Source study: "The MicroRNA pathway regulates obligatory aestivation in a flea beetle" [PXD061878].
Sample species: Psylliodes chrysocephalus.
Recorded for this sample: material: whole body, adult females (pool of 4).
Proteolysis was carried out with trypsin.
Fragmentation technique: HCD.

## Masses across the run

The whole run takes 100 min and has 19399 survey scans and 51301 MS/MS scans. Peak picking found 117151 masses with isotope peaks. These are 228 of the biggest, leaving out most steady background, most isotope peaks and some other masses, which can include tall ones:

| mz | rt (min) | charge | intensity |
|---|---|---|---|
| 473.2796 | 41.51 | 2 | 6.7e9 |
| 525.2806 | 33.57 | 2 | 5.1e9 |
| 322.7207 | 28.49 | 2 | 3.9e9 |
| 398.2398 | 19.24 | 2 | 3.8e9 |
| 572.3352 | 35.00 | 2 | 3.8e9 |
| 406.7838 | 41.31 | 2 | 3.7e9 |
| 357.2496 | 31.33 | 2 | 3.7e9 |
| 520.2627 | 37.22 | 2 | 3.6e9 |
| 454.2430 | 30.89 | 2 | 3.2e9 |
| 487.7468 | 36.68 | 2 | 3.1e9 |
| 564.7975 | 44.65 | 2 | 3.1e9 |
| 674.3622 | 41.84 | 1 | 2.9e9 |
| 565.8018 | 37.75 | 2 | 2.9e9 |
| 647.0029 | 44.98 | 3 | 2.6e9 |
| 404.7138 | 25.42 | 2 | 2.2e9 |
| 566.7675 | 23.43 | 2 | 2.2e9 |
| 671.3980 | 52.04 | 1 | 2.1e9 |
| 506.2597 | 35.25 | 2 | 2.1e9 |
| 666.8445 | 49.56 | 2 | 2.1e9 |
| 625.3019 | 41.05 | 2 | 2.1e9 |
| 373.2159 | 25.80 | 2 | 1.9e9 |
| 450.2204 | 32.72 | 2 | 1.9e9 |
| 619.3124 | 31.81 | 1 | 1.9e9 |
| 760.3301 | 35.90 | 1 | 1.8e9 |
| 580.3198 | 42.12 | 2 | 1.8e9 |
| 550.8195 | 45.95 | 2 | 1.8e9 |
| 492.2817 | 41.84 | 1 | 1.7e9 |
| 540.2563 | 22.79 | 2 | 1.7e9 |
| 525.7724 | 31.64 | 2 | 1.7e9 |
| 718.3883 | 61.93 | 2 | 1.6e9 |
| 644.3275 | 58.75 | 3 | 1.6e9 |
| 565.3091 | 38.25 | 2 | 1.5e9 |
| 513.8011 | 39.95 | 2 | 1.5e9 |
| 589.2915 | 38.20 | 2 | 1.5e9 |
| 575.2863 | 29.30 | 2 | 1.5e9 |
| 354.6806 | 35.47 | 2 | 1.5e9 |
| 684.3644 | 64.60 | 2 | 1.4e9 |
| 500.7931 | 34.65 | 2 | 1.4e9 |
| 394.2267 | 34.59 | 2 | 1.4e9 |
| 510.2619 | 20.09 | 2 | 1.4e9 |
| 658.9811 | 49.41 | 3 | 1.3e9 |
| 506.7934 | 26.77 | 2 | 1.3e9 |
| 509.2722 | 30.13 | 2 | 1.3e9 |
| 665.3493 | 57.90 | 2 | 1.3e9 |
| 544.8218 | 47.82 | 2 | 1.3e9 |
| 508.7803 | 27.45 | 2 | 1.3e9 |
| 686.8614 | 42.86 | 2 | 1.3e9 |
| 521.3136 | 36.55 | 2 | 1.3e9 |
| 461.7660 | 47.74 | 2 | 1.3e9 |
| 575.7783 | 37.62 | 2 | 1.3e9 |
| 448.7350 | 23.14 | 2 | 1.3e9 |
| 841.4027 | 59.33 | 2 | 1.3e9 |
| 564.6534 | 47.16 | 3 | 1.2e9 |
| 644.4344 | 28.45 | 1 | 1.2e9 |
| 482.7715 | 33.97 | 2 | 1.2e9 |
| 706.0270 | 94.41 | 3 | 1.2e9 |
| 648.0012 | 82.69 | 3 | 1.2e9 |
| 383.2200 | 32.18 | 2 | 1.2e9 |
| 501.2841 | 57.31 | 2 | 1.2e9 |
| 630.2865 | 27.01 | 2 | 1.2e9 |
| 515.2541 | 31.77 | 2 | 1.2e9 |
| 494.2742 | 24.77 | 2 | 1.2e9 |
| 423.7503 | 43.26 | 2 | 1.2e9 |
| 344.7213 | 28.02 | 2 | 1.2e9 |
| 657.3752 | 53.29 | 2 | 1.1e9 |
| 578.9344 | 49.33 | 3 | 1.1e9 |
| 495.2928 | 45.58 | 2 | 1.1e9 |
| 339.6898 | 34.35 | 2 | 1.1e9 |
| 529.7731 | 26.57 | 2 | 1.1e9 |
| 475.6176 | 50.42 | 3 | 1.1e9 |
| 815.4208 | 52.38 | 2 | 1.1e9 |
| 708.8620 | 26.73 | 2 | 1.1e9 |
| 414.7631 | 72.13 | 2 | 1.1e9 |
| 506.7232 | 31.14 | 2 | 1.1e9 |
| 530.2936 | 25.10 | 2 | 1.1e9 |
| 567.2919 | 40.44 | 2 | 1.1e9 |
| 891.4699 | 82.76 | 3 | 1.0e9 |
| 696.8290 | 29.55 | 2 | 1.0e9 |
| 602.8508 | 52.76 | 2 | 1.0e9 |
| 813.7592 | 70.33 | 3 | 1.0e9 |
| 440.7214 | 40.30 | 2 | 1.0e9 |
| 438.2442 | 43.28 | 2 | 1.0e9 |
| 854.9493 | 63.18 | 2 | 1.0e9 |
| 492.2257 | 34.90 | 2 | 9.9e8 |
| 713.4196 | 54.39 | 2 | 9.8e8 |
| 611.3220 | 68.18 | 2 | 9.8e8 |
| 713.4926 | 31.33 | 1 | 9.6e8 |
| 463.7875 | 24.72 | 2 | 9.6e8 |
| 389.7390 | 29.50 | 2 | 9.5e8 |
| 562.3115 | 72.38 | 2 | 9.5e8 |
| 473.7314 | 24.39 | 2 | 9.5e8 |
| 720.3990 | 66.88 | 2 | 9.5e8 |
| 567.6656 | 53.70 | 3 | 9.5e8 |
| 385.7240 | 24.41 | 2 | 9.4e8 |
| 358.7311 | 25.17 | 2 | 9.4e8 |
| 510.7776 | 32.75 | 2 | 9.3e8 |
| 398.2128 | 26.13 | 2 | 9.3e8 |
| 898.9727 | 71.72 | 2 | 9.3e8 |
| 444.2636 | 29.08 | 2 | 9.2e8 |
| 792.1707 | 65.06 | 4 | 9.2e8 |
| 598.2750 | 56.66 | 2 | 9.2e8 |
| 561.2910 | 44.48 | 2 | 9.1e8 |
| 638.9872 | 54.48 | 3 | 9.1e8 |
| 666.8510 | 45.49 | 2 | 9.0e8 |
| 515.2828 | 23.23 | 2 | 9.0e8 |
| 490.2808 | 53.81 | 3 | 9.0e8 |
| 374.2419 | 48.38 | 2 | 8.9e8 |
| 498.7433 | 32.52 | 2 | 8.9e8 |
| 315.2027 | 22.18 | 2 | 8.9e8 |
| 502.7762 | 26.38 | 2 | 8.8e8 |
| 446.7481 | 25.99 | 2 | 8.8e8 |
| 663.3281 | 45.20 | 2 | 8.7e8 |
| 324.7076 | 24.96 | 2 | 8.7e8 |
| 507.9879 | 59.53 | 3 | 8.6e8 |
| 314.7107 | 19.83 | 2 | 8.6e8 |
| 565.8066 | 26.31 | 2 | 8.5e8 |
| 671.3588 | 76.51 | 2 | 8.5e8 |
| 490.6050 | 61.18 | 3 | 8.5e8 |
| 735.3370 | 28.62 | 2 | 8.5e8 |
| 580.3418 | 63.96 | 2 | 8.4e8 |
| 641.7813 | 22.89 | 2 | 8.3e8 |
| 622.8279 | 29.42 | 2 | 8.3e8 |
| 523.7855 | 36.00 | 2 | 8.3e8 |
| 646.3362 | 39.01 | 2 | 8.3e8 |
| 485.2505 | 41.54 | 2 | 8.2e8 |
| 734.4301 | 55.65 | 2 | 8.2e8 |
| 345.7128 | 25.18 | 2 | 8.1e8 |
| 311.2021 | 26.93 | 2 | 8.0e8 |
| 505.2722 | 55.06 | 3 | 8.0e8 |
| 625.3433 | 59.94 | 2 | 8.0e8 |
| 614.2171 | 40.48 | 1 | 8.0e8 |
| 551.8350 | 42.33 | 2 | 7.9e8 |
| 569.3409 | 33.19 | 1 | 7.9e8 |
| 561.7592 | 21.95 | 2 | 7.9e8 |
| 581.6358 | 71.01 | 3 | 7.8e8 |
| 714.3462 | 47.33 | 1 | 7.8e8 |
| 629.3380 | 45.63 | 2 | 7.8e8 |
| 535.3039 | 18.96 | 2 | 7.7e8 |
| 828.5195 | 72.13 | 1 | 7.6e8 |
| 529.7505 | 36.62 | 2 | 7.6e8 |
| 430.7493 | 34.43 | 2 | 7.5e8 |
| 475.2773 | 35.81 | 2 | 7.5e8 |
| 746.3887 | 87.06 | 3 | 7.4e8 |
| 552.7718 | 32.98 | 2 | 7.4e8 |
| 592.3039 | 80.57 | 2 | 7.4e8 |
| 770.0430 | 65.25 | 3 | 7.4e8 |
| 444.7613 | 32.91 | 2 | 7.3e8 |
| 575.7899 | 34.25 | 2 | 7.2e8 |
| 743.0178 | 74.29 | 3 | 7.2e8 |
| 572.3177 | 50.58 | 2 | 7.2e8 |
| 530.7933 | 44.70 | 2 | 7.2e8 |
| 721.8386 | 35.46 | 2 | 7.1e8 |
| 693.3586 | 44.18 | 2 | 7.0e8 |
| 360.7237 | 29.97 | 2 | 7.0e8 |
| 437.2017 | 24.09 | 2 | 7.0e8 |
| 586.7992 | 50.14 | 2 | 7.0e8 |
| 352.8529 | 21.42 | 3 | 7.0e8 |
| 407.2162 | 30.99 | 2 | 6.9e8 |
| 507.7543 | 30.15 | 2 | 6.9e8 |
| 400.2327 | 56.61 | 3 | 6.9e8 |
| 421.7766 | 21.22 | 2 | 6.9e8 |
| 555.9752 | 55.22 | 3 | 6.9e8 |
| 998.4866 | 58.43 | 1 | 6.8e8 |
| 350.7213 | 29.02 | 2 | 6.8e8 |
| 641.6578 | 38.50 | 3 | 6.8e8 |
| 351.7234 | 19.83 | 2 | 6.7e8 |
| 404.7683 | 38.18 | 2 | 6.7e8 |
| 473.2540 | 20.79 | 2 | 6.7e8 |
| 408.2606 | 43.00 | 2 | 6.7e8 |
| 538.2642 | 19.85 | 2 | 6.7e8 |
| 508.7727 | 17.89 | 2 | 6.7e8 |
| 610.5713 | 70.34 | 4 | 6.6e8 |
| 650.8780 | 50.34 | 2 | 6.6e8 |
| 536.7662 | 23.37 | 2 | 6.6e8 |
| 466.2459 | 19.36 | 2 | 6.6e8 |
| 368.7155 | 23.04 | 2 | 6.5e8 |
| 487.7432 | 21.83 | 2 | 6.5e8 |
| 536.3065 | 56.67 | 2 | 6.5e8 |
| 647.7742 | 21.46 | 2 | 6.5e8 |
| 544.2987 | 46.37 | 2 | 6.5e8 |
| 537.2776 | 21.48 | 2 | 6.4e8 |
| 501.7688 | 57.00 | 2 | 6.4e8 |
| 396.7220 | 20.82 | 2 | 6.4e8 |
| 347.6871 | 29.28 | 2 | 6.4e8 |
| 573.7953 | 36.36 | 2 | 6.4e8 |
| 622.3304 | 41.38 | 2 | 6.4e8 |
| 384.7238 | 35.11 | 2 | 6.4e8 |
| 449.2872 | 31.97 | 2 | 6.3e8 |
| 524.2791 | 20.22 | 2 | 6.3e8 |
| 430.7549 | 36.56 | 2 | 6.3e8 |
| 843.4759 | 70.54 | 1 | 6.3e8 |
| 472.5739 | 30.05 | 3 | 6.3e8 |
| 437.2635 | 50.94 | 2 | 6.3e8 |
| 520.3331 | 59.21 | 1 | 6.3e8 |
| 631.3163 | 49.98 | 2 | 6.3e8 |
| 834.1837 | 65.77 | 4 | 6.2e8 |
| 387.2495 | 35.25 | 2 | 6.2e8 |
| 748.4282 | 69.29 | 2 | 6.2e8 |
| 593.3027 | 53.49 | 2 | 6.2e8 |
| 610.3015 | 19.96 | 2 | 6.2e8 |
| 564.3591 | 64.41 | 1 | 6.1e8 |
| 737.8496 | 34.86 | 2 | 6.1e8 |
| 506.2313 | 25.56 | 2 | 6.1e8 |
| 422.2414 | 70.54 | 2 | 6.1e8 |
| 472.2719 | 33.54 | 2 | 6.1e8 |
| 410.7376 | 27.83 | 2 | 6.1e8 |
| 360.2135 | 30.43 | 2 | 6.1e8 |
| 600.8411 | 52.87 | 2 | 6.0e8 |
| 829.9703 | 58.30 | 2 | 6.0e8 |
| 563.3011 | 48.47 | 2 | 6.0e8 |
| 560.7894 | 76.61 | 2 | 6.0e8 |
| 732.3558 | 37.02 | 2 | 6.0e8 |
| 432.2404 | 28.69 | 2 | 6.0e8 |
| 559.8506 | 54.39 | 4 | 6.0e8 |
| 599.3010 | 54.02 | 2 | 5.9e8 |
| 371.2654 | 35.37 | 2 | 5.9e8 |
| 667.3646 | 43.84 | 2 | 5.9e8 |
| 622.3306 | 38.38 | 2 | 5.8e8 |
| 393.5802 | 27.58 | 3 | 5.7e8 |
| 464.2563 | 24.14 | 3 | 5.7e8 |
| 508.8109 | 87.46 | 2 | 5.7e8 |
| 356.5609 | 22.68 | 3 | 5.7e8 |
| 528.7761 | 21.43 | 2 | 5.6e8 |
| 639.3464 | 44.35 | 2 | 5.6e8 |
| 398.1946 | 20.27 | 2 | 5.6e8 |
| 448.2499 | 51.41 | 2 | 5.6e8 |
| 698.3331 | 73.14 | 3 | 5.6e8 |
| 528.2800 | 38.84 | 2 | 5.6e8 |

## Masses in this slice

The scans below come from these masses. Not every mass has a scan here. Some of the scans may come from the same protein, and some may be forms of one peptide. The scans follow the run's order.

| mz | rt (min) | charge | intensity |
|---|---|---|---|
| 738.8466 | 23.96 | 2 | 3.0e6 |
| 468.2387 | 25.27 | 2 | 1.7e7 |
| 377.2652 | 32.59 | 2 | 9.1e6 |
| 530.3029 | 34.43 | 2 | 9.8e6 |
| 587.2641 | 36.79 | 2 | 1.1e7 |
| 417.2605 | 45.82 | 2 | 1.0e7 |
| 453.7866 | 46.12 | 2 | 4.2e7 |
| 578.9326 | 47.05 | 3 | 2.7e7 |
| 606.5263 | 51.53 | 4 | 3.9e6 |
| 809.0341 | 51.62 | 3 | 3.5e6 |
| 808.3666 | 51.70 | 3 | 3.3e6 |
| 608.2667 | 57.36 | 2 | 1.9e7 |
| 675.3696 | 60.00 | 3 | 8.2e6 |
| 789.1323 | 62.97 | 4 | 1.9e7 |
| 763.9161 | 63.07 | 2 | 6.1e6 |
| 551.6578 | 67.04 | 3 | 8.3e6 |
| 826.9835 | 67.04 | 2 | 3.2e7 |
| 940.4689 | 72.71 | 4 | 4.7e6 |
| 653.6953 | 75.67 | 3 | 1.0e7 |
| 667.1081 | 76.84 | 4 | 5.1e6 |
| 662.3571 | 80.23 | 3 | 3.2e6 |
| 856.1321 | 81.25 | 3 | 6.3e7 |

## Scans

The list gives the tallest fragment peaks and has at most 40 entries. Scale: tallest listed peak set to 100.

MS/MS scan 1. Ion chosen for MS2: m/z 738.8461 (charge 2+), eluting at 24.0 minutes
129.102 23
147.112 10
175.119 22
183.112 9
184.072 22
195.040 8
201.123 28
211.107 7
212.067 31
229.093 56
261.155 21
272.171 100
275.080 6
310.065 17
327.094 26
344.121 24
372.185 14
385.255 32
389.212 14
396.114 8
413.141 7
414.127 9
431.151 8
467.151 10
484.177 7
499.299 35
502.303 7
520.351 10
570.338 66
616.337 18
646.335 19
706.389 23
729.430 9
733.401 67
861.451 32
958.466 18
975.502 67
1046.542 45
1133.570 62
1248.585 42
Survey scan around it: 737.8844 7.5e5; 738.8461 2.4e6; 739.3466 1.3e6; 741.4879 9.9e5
Assignment: NNDSANQYANLPR
Estimated confidence: 99%
Lower-ranked matches: none
Assignments:
m/z 175.119: y1+
m/z 272.171: y2+
m/z 385.255: y3+
m/z 499.299: y4+
m/z 570.338: y5+
m/z 733.401: y6+
m/z 861.451: y7+
m/z 975.502: y8+
m/z 1046.542: y9+
m/z 1133.570: y10+
m/z 1248.585: y11+
m/z 229.093: b2+
m/z 344.121: b3+
m/z 431.151: b4+
m/z 958.466: y8-NH3+
m/z 212.067: b2-NH3+
m/z 327.094: b3-NH3+
m/z 413.141: b4-H2O+
m/z 414.127: b4-NH3+
m/z 484.177: b5-H2O+

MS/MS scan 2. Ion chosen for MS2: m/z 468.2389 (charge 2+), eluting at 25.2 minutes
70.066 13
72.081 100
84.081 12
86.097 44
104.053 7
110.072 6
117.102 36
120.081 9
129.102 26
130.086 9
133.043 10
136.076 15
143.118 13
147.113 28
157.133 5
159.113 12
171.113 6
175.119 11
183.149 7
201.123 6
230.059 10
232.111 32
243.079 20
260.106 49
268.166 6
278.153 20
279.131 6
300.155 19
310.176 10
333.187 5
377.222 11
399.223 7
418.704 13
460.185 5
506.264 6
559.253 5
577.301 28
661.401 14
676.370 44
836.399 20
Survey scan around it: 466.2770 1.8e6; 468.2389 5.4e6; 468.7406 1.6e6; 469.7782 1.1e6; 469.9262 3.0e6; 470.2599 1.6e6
Assignment: VC[Carbamidomethyl]VAEVMK
Estimated confidence: 99%
Lower-ranked matches: none
Assignments:
m/z 147.113: y1+
m/z 278.153: y2+
m/z 377.222: y3+
m/z 506.264: y4+
m/z 577.301: y5+
m/z 676.370: y6+
m/z 836.399: y7+
m/z 418.704: y7++
m/z 260.106: b2+
m/z 559.253: b5+
m/z 129.102: y1-H2O+
m/z 130.086: y1-NH3+
m/z 232.111: a2+
m/z 143.118: VA-CO internal
m/z 171.113: VA internal
m/z 300.155: VAE internal
m/z 399.223: VAEV internal
m/z 460.185: C[Carbamidomethyl]VAE internal
m/z 72.081: imm. V
m/z 84.081: imm. K-NH3
m/z 104.053: imm. M
m/z 133.043: imm. C(cam)

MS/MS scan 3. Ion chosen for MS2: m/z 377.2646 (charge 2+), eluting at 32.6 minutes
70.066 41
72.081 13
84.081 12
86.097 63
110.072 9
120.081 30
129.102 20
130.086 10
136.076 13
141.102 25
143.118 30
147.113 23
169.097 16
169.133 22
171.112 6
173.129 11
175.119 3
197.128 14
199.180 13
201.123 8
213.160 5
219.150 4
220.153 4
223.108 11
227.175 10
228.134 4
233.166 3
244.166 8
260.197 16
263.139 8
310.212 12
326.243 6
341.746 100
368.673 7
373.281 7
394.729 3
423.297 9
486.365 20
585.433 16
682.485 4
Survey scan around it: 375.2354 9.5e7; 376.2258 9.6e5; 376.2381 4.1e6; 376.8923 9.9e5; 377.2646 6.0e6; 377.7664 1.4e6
Assignment: APVLILK
Estimated confidence: 95%
Lower-ranked matches: none
Assignments:
m/z 147.113: y1+
m/z 260.197: y2+
m/z 373.281: y3+
m/z 486.365: y4+
m/z 585.433: y5+
m/z 682.485: y6+
m/z 341.746: y6++
m/z 169.097: b2+
m/z 129.102: y1-H2O+
m/z 130.086: y1-NH3+
m/z 141.102: a2+
m/z 169.133: PV-CO internal
m/z 197.128: PV internal
m/z 199.180: LI-CO internal
m/z 213.160: VL internal
m/z 227.175: LI internal
m/z 310.212: PVL internal
m/z 326.243: VLI internal
m/z 423.297: PVLI internal
m/z 70.066: imm. P
m/z 72.081: imm. V
m/z 84.081: imm. K-NH3
m/z 86.097: imm. L/I

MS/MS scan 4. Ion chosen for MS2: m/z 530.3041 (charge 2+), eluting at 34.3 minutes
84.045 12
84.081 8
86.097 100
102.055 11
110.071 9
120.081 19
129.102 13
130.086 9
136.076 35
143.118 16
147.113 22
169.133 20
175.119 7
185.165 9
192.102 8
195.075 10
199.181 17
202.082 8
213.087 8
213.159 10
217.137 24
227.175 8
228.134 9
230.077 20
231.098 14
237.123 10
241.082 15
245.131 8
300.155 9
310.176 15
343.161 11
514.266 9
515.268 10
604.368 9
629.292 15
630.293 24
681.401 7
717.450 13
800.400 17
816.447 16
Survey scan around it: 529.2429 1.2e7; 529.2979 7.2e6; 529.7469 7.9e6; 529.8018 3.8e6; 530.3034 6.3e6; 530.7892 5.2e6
Assignment: GDGLLVSTGLK
Estimated confidence: 99%
Lower-ranked matches: none
Assignments:
m/z 147.113: y1+
m/z 604.368: y6+
m/z 717.450: y7+
m/z 230.077: b3+
m/z 343.161: b4+
m/z 129.102: y1-H2O+
m/z 130.086: y1-NH3+
m/z 202.082: a3+
m/z 84.081: imm. K-NH3
m/z 86.097: imm. L/I

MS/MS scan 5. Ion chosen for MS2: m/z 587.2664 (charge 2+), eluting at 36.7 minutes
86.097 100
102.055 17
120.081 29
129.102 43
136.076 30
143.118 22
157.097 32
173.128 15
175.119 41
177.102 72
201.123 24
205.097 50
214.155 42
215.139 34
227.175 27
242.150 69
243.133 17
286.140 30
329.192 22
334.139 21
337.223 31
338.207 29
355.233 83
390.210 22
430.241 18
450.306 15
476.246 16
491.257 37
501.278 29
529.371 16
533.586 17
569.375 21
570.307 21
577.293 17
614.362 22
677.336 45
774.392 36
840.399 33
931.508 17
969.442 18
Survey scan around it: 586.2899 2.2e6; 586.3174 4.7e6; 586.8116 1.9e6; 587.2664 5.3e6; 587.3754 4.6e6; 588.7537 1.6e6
Assignment: GFEYWTGGTR
Estimated confidence: 90%
Lower-ranked matches: none
Assignments:
m/z 175.119: y1+
m/z 390.210: y4+
m/z 491.257: y5+
m/z 677.336: y6+
m/z 840.399: y7+
m/z 969.442: y8+
m/z 205.097: b2+
m/z 334.139: b3+
m/z 177.102: a2+
m/z 102.055: imm. E
m/z 120.081: imm. F
m/z 136.076: imm. Y
Apparently also in the isolation window: GVEIC[Carbamidomethyl]IATPGR (2+), giving b2+ 157.097, b3+ 286.140, y3+ 329.192, y4+ 430.241, y5+ 501.278, y6+ 614.362, y7+ 774.392

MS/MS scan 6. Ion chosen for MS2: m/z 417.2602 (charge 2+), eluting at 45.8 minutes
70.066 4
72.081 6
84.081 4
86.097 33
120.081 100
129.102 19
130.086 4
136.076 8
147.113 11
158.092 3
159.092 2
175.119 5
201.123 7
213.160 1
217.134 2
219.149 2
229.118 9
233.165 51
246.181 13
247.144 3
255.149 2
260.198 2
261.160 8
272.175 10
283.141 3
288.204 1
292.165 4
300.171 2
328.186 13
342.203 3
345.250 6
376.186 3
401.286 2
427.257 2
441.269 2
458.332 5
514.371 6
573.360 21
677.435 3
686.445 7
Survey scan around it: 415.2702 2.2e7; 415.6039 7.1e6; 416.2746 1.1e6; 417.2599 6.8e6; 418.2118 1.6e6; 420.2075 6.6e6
Assignment: FLDIVVK
Estimated confidence: 99%
Lower-ranked matches: none
Assignments:
m/z 147.113: y1+
m/z 246.181: y2+
m/z 345.250: y3+
m/z 458.332: y4+
m/z 573.360: y5+
m/z 686.445: y6+
m/z 261.160: b2+
m/z 376.186: b3+
m/z 129.102: y1-H2O+
m/z 130.086: y1-NH3+
m/z 233.165: a2+
m/z 201.123: LD-CO internal
m/z 213.160: IV internal
m/z 229.118: LD internal
m/z 328.186: DIV internal
m/z 342.203: LDI internal
m/z 427.257: DIVV internal
m/z 441.269: LDIV internal
m/z 72.081: imm. V
m/z 84.081: imm. K-NH3
m/z 86.097: imm. L/I
m/z 120.081: imm. F

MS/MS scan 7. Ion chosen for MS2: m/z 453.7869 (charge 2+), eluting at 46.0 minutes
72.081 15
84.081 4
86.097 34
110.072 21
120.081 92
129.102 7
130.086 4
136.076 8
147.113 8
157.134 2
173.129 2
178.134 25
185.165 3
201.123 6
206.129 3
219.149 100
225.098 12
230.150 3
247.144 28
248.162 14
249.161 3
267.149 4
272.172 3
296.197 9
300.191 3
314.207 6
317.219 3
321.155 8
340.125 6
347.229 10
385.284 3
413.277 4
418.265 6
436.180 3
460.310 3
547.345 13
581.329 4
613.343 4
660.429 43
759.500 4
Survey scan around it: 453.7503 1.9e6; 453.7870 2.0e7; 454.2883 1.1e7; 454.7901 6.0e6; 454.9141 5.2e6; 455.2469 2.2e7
Assignment: FVLSIVTK
Estimated confidence: 99%
Lower-ranked matches: none
Assignments:
m/z 147.113: y1+
m/z 248.162: y2+
m/z 347.229: y3+
m/z 460.310: y4+
m/z 547.345: y5+
m/z 660.429: y6+
m/z 759.500: y7+
m/z 247.144: b2+
m/z 129.102: y1-H2O+
m/z 130.086: y1-NH3+
m/z 230.150: y2-H2O+
m/z 219.149: a2+
m/z 173.129: LS-CO internal
m/z 201.123: LS internal
m/z 296.197: LSI-H2O internal
m/z 300.191: VLS internal
m/z 314.207: LSI internal
m/z 413.277: VLSI internal
m/z 72.081: imm. V
m/z 84.081: imm. K-NH3
m/z 86.097: imm. L/I
m/z 120.081: imm. F

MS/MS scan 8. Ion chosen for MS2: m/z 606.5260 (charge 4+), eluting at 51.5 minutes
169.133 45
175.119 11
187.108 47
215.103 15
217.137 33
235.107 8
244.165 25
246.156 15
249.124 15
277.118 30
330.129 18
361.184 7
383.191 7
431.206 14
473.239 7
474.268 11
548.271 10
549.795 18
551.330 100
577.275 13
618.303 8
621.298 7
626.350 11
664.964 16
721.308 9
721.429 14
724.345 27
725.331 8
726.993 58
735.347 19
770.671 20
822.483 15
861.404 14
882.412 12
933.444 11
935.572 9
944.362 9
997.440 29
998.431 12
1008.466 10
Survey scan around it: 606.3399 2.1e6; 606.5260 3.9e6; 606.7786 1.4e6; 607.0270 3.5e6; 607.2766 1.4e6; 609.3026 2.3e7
Assignment: LMWNDRPC[Carbamidomethyl]DVQFHFIC[Carbamidomethyl]ER
Estimated confidence: 99%
Lower-ranked matches: none
Assignments:
m/z 175.119: y1+
m/z 577.275: y4+
m/z 724.345: y5+
m/z 861.404: y6+
m/z 1008.466: y7+
m/z 618.303: y9++
m/z 882.412: y13++
m/z 664.964: y15+++
m/z 726.993: y16+++
m/z 770.671: y17+++
m/z 217.137: a2+

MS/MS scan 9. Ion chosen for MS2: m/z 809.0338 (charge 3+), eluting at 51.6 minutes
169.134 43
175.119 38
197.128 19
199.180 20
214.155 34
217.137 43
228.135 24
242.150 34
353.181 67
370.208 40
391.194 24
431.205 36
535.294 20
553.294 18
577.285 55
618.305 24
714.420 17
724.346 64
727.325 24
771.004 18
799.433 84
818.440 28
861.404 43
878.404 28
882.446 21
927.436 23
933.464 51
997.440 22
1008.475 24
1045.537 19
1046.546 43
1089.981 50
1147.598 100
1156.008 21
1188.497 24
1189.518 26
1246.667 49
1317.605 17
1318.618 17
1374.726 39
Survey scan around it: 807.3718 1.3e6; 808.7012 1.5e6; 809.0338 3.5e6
Assignment: LMWNDRPC[Carbamidomethyl]DVQFHFIC[Carbamidomethyl]ER selected as M+2
Estimated confidence: 90%
Lower-ranked matches: none
Assignments:
m/z 175.119: y1+
m/z 577.285: y4+
m/z 724.346: y5+
m/z 861.404: y6+
m/z 1008.475: y7+
m/z 618.305: y9++
m/z 1089.981: y16++
m/z 1188.497: b9+
m/z 217.137: a2+

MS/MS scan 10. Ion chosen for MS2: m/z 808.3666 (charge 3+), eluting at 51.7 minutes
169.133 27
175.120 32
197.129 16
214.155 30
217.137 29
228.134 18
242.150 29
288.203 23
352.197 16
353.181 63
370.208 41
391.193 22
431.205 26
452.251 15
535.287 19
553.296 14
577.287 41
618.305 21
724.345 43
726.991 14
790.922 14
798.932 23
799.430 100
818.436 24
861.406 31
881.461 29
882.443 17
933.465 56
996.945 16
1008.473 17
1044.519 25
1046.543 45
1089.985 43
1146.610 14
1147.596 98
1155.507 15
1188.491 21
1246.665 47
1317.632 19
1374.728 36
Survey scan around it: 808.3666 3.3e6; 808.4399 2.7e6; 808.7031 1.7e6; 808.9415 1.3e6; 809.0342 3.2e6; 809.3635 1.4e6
Same neutral mass as scan 8, in a different charge state and at about the same time. Recurring here: that scan's y1+, y5+, y6+, y7+, y9++ and y16+++.
Assignment: LMWNDRPC[Carbamidomethyl]DVQFHFIC[Carbamidomethyl]ER
Estimated confidence: 99%
Lower-ranked matches: none
Assignments:
m/z 175.120: y1+
m/z 724.345: y5+
m/z 861.406: y6+
m/z 1008.473: y7+
m/z 618.305: y9++
m/z 996.945: y15++
m/z 1089.985: y16++
m/z 726.991: y16+++
m/z 1155.507: y17++
m/z 1188.491: b9+
m/z 217.137: a2+

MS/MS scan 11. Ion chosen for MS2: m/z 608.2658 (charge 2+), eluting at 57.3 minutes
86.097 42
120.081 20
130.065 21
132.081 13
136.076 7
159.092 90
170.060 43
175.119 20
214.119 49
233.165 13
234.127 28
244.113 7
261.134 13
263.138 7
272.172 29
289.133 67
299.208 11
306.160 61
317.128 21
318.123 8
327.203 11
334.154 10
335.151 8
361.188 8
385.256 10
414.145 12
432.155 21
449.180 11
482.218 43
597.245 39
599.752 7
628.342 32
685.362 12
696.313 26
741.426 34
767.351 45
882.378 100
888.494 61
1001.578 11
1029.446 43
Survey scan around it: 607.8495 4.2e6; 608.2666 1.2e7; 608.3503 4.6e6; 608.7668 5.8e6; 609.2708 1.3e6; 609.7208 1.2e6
Assignment: WFDAVDFC[Carbamidomethyl]R
Estimated confidence: 99%
Lower-ranked matches: none
Assignments:
m/z 175.119: y1+
m/z 335.151: y2+
m/z 482.218: y3+
m/z 597.245: y4+
m/z 696.313: y5+
m/z 767.351: y6+
m/z 882.378: y7+
m/z 1029.446: y8+
m/z 334.154: b2+
m/z 449.180: b3+
m/z 318.123: y2-NH3+
m/z 306.160: a2+
m/z 599.752: prec-NH3++
m/z 120.081: imm. F
m/z 159.092: imm. W

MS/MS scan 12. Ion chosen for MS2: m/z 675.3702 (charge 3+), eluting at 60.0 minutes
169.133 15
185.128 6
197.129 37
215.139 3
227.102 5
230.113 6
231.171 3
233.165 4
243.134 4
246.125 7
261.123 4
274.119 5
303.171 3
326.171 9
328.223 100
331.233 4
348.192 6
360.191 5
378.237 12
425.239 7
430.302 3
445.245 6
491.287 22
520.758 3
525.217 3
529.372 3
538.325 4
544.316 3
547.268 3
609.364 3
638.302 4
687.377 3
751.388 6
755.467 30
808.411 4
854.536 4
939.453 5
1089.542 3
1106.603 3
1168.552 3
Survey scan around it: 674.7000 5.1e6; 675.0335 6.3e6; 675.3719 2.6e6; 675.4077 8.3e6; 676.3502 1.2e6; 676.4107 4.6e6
Assignment: SWGGHIIGMTQVPEVVLAK selected as M+2
Estimated confidence: 99%
Lower-ranked matches: none
Assignments:
m/z 331.233: y3+
m/z 430.302: y4+
m/z 529.372: y5+
m/z 755.467: y7+
m/z 378.237: y7++
m/z 854.536: y8+
m/z 274.119: b2+
m/z 525.217: b5+
m/z 638.302: b6+
m/z 751.388: b7+
m/z 808.411: b8+
m/z 939.453: b9+
m/z 520.758: b10++
m/z 1168.552: b11+
m/z 246.125: a2+
m/z 326.171: VPE internal
m/z 425.239: VPEV internal
m/z 538.325: PEVVL internal
m/z 609.364: PEVVLA internal

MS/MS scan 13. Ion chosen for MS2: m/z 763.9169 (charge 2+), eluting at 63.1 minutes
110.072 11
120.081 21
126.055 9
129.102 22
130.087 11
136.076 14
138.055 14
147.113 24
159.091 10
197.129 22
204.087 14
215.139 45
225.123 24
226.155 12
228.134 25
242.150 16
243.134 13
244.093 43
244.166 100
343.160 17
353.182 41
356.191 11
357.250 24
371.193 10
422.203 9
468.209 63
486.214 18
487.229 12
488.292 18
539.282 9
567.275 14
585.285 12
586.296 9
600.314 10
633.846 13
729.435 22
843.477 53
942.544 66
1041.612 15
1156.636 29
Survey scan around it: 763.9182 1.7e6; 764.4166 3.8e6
Assignment: ELQDVVNGAIMLPK
Estimated confidence: 99%
Lower-ranked matches: none
Assignments:
m/z 147.113: y1+
m/z 244.166: y2+
m/z 357.250: y3+
m/z 488.292: y4+
m/z 729.435: y7+
m/z 843.477: y8+
m/z 942.544: y9+
m/z 1041.612: y10+
m/z 1156.636: y11+
m/z 243.134: b2+
m/z 371.193: b3+
m/z 486.214: b4+
m/z 585.285: b5+
m/z 129.102: y1-H2O+
m/z 130.087: y1-NH3+
m/z 226.155: y2-H2O+
m/z 633.846: y12-H2O++
m/z 225.123: b2-H2O+
m/z 353.182: b3-H2O+
m/z 468.209: b4-H2O+
m/z 567.275: b5-H2O+
m/z 215.139: a2+
m/z 242.150: LQ internal
m/z 244.093: QD internal
m/z 343.160: QDV internal
m/z 356.191: NGAI internal

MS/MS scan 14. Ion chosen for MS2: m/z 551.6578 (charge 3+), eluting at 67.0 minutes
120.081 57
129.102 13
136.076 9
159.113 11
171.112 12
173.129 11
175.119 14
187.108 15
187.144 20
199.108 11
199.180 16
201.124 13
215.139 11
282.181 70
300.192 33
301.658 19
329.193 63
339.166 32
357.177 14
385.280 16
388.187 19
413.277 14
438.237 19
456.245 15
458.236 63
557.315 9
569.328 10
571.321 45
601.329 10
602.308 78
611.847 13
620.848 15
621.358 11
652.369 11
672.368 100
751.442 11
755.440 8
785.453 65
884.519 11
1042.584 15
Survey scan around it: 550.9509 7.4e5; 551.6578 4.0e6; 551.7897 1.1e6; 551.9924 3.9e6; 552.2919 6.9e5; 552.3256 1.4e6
Assignment: VSLIPTGTVITIEGPR
Estimated confidence: 99%
Lower-ranked matches: none
Assignments:
m/z 175.119: y1+
m/z 329.193: y3+
m/z 458.236: y4+
m/z 571.321: y5+
m/z 672.368: y6+
m/z 785.453: y7+
m/z 884.519: y8+
m/z 1042.584: y10+
m/z 620.848: y12++
m/z 187.108: b2+
m/z 300.192: b3+
m/z 413.277: b4+
m/z 611.847: y12-H2O++
m/z 282.181: b3-H2O+
m/z 751.442: b8-H2O+
m/z 159.113: a2+
m/z 385.280: a4+
m/z 171.112: PT-CO internal
m/z 173.129: SL-CO internal
m/z 187.144: IT-CO internal
m/z 199.108: PT internal
m/z 201.124: SL internal
m/z 215.139: IT internal
m/z 357.177: PTGT internal
m/z 456.245: PTGTV internal
m/z 569.328: PTGTVI internal

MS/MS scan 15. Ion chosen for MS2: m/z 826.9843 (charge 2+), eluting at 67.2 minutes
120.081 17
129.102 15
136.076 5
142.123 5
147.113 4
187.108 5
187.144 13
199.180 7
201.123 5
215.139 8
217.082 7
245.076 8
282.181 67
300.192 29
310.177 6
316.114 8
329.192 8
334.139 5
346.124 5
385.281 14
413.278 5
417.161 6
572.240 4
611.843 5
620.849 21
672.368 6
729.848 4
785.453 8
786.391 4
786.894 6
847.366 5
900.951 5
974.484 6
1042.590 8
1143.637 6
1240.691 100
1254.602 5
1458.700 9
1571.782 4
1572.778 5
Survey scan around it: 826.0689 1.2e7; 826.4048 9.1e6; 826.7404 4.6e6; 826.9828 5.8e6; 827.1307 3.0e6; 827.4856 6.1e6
The same neutral mass as scan 14, at another charge and at about the same time. Recurring here: that scan's b2+, b3+, b4+, y3+, y6+, y7+, y10+ and y12++.
Assignment: VSLIPTGTVITIEGPR
Estimated confidence: 99%
Lower-ranked matches: none
Assignments:
m/z 329.192: y3+
m/z 672.368: y6+
m/z 785.453: y7+
m/z 1042.590: y10+
m/z 1143.637: y11+
m/z 1240.691: y12+
m/z 620.849: y12++
m/z 187.108: b2+
m/z 300.192: b3+
m/z 413.278: b4+
m/z 611.843: y12-H2O++
m/z 282.181: b3-H2O+
m/z 385.281: a4+
m/z 187.144: IT-CO internal
m/z 201.123: SL internal
m/z 215.139: IT internal

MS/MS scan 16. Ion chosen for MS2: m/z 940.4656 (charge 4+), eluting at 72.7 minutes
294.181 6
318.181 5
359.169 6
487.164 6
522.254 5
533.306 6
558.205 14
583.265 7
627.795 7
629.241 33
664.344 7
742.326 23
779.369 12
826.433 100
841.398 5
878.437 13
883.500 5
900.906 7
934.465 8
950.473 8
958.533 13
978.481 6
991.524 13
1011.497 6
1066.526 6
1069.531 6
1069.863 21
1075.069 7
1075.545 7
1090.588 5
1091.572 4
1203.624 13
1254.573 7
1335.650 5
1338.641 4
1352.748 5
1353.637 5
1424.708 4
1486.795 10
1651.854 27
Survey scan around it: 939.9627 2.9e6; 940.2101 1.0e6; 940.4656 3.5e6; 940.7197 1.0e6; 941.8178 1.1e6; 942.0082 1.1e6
Assignment: EEGC[Carbamidomethyl]THIIATAAVGSLQENYKPGELVLVDNFIDR
Estimated confidence: 90%
Lower-ranked matches: none
Assignments:
m/z 664.344: y5+
m/z 779.369: y6+
m/z 878.437: y7+
m/z 991.524: y8+
m/z 1090.588: y9+
m/z 1486.795: y13+
m/z 1075.069: y18++
m/z 1203.624: y21++
m/z 1254.573: b12+
m/z 627.795: b12++
m/z 1353.637: b13+
m/z 934.465: b18++
m/z 1066.526: y18-NH3++
m/z 583.265: b11-H2O++
m/z 1335.650: b13-H2O+

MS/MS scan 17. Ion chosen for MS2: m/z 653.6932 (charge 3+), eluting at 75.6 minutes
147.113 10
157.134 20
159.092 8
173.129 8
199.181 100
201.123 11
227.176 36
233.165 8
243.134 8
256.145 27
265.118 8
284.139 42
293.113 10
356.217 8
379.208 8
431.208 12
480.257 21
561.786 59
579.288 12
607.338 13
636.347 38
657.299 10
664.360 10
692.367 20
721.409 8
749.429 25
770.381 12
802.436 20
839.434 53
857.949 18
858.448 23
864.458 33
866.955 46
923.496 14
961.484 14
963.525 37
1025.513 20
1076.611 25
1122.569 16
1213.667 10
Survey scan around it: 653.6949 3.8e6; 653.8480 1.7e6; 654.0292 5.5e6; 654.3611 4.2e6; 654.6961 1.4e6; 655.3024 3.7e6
Assignment: IIEYLNHLVDLGVTGFR
Estimated confidence: 99%
Lower-ranked matches: none
Assignments:
m/z 379.208: y3+
m/z 480.257: y4+
m/z 636.347: y6+
m/z 749.429: y7+
m/z 864.458: y8+
m/z 963.525: y9+
m/z 1076.611: y10+
m/z 1213.667: y11+
m/z 607.338: y11++
m/z 664.360: y12++
m/z 802.436: y14++
m/z 866.955: y15++
m/z 923.496: y16++
m/z 227.176: b2+
m/z 356.217: b3+
m/z 857.949: y15-H2O++
m/z 858.448: y15-NH3++
m/z 199.181: a2+
m/z 173.129: VT-CO internal
m/z 201.123: VT internal
m/z 243.134: IE internal
m/z 265.118: EY-CO internal
m/z 293.113: EY internal

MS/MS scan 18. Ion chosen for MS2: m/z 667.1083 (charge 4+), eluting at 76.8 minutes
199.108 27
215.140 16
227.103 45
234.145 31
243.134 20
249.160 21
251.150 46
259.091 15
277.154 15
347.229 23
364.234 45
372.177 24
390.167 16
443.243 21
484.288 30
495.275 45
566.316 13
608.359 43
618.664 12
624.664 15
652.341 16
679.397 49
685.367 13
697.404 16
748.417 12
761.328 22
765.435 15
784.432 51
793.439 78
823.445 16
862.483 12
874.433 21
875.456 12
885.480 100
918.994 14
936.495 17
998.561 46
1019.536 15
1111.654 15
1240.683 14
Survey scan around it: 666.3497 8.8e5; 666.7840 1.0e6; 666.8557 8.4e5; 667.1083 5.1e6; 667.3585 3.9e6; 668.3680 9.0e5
Assignment: LHLMIANPEYLEELLTSNVHLSK selected as M+1
Estimated confidence: 99%
Lower-ranked matches: none
Assignments:
m/z 234.145: y2+
m/z 347.229: y3+
m/z 484.288: y4+
m/z 697.404: y6+
m/z 784.432: y7+
m/z 885.480: y8+
m/z 443.243: y8++
m/z 998.561: y9+
m/z 1111.654: y10+
m/z 1240.683: y11+
m/z 685.367: y12++
m/z 823.445: y14++
m/z 936.495: y16++
m/z 624.664: y16+++
m/z 251.150: b2+
m/z 364.234: b3+
m/z 495.275: b4+
m/z 608.359: b5+
m/z 679.397: b6+
m/z 793.439: b7+
m/z 1019.536: b9+
m/z 199.108: PE-CO internal
m/z 215.140: LT internal
m/z 227.103: PE internal
m/z 243.134: LE internal
m/z 249.160: YL-CO internal
m/z 259.091: EE internal
m/z 277.154: YL internal
m/z 372.177: LEE internal
m/z 390.167: PEY internal

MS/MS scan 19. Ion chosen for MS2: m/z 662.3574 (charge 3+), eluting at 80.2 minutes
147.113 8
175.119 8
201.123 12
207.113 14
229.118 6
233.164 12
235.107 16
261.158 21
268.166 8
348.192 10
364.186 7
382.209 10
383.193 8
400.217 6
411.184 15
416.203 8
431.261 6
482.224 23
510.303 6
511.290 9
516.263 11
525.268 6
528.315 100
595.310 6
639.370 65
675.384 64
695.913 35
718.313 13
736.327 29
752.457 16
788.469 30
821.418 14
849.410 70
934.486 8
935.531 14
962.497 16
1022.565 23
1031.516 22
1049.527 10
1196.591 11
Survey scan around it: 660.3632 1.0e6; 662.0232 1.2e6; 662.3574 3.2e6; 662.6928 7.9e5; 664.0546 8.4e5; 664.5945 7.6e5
Assignment: FREDSTLISFLFPGLNK selected as M+1
Estimated confidence: 99%
Lower-ranked matches: none
Assignments:
m/z 147.113: y1+
m/z 261.158: y2+
m/z 431.261: y4+
m/z 528.315: y5+
m/z 675.384: y6+
m/z 788.469: y7+
m/z 935.531: y8+
m/z 1022.565: y9+
m/z 736.327: b6+
m/z 849.410: b7+
m/z 962.497: b8+
m/z 1049.527: b9+
m/z 525.268: b9++
m/z 1196.591: b10+
m/z 511.290: y5-NH3+
m/z 718.313: b6-H2O+
m/z 416.203: b7-H2O++
m/z 1031.516: b9-H2O+
m/z 516.263: b9-H2O++
m/z 821.418: a7+
m/z 201.123: IS internal
m/z 207.113: SF-CO internal
m/z 235.107: SF internal
m/z 268.166: PGL internal
m/z 348.192: ISF internal
m/z 382.209: PGLN internal

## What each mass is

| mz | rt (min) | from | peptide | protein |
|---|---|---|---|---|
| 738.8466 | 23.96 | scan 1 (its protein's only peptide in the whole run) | NNDSANQYANLPR | LIM zinc-binding domain-containing protein (A0A9P0GM57) (rests on one peptide) |
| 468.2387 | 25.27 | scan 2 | VC[Carbamidomethyl]VAEVMK | S-methyl-5'-thioadenosine phosphorylase (A0A9P0CIG5) |
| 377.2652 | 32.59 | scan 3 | APVLILK | NAD(P) transhydrogenase, mitochondrial (A0A9P0CQP4) |
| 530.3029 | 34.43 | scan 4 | GDGLLVSTGLK | Cytochrome P450 (A0A9P0G6U9) |
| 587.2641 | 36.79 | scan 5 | GFEYWTGGTR | C-type lectin domain-containing protein (A0A9P0D938) |
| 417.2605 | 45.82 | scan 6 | FLDIVVK | Cytochrome P450 (A0A9P0G6U9) |
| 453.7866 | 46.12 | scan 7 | FVLSIVTK | S-methyl-5'-thioadenosine phosphorylase (A0A9P0CIG5) |
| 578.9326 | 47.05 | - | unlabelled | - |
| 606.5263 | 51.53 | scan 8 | LMWNDRPC[Carbamidomethyl]DVQFHFIC[Carbamidomethyl]ER | C-type lectin domain-containing protein (A0A9P0D938) |
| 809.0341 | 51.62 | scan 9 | LMWNDRPC[Carbamidomethyl]DVQFHFIC[Carbamidomethyl]ER selected as M+2 | C-type lectin domain-containing protein (A0A9P0D938) |
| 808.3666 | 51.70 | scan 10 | LMWNDRPC[Carbamidomethyl]DVQFHFIC[Carbamidomethyl]ER | C-type lectin domain-containing protein (A0A9P0D938) |
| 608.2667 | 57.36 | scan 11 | WFDAVDFC[Carbamidomethyl]R | C-type lectin domain-containing protein (A0A9P0D938) |
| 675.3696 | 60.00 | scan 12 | SWGGHIIGMTQVPEVVLAK selected as M+2 | S-methyl-5'-thioadenosine phosphorylase (A0A9P0CIG5) |
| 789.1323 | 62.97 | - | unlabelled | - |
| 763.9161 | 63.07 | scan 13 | ELQDVVNGAIMLPK | S-methyl-5'-thioadenosine phosphorylase (A0A9P0CIG5) |
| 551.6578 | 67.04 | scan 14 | VSLIPTGTVITIEGPR | S-methyl-5'-thioadenosine phosphorylase (A0A9P0CIG5) |
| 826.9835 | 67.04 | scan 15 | VSLIPTGTVITIEGPR | S-methyl-5'-thioadenosine phosphorylase (A0A9P0CIG5) |
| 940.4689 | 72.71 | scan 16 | EEGC[Carbamidomethyl]THIIATAAVGSLQENYKPGELVLVDNFIDR | S-methyl-5'-thioadenosine phosphorylase (A0A9P0CIG5) |
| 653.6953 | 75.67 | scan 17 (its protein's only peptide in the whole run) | IIEYLNHLVDLGVTGFR | alpha-amylase (A0A9P0GK33) (rests on one peptide) |
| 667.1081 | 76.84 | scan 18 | LHLMIANPEYLEELLTSNVHLSK selected as M+1 | Cytochrome P450 (A0A9P0G6U9) |
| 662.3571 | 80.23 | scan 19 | FREDSTLISFLFPGLNK selected as M+1 | NAD(P) transhydrogenase, mitochondrial (A0A9P0CQP4) |
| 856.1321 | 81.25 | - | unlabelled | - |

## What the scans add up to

- Scans 2, 7, 12, 13, 14, 15 and 16: 6 peptides of S-methyl-5'-thioadenosine phosphorylase (PSYICH_LOCUS4001, A0A9P0CIG5). These scans cover residues 78-111, 156-171, 183-201, 226-233, 245-252 and 264-277 of its 277 residues.
- Scans 3 and 19: 2 peptides of NAD(P) transhydrogenase, mitochondrial (PSYICH_LOCUS5316, A0A9P0CQP4). These scans cover residues 152-168 and 332-338 of its 1080 residues.
- Scans 4, 6 and 18: 3 peptides of Cytochrome P450 (PSYICH_LOCUS652, A0A9P0G6U9). These scans cover residues 80-102, 114-124 and 365-371 of its 507 residues.
- Scans 5, 8, 9, 10 and 11: 3 peptides of C-type lectin domain-containing protein (PSYICH_LOCUS14281, A0A9P0D938). These scans cover residues 90-98, 126-135 and 179-196 of its 207 residues.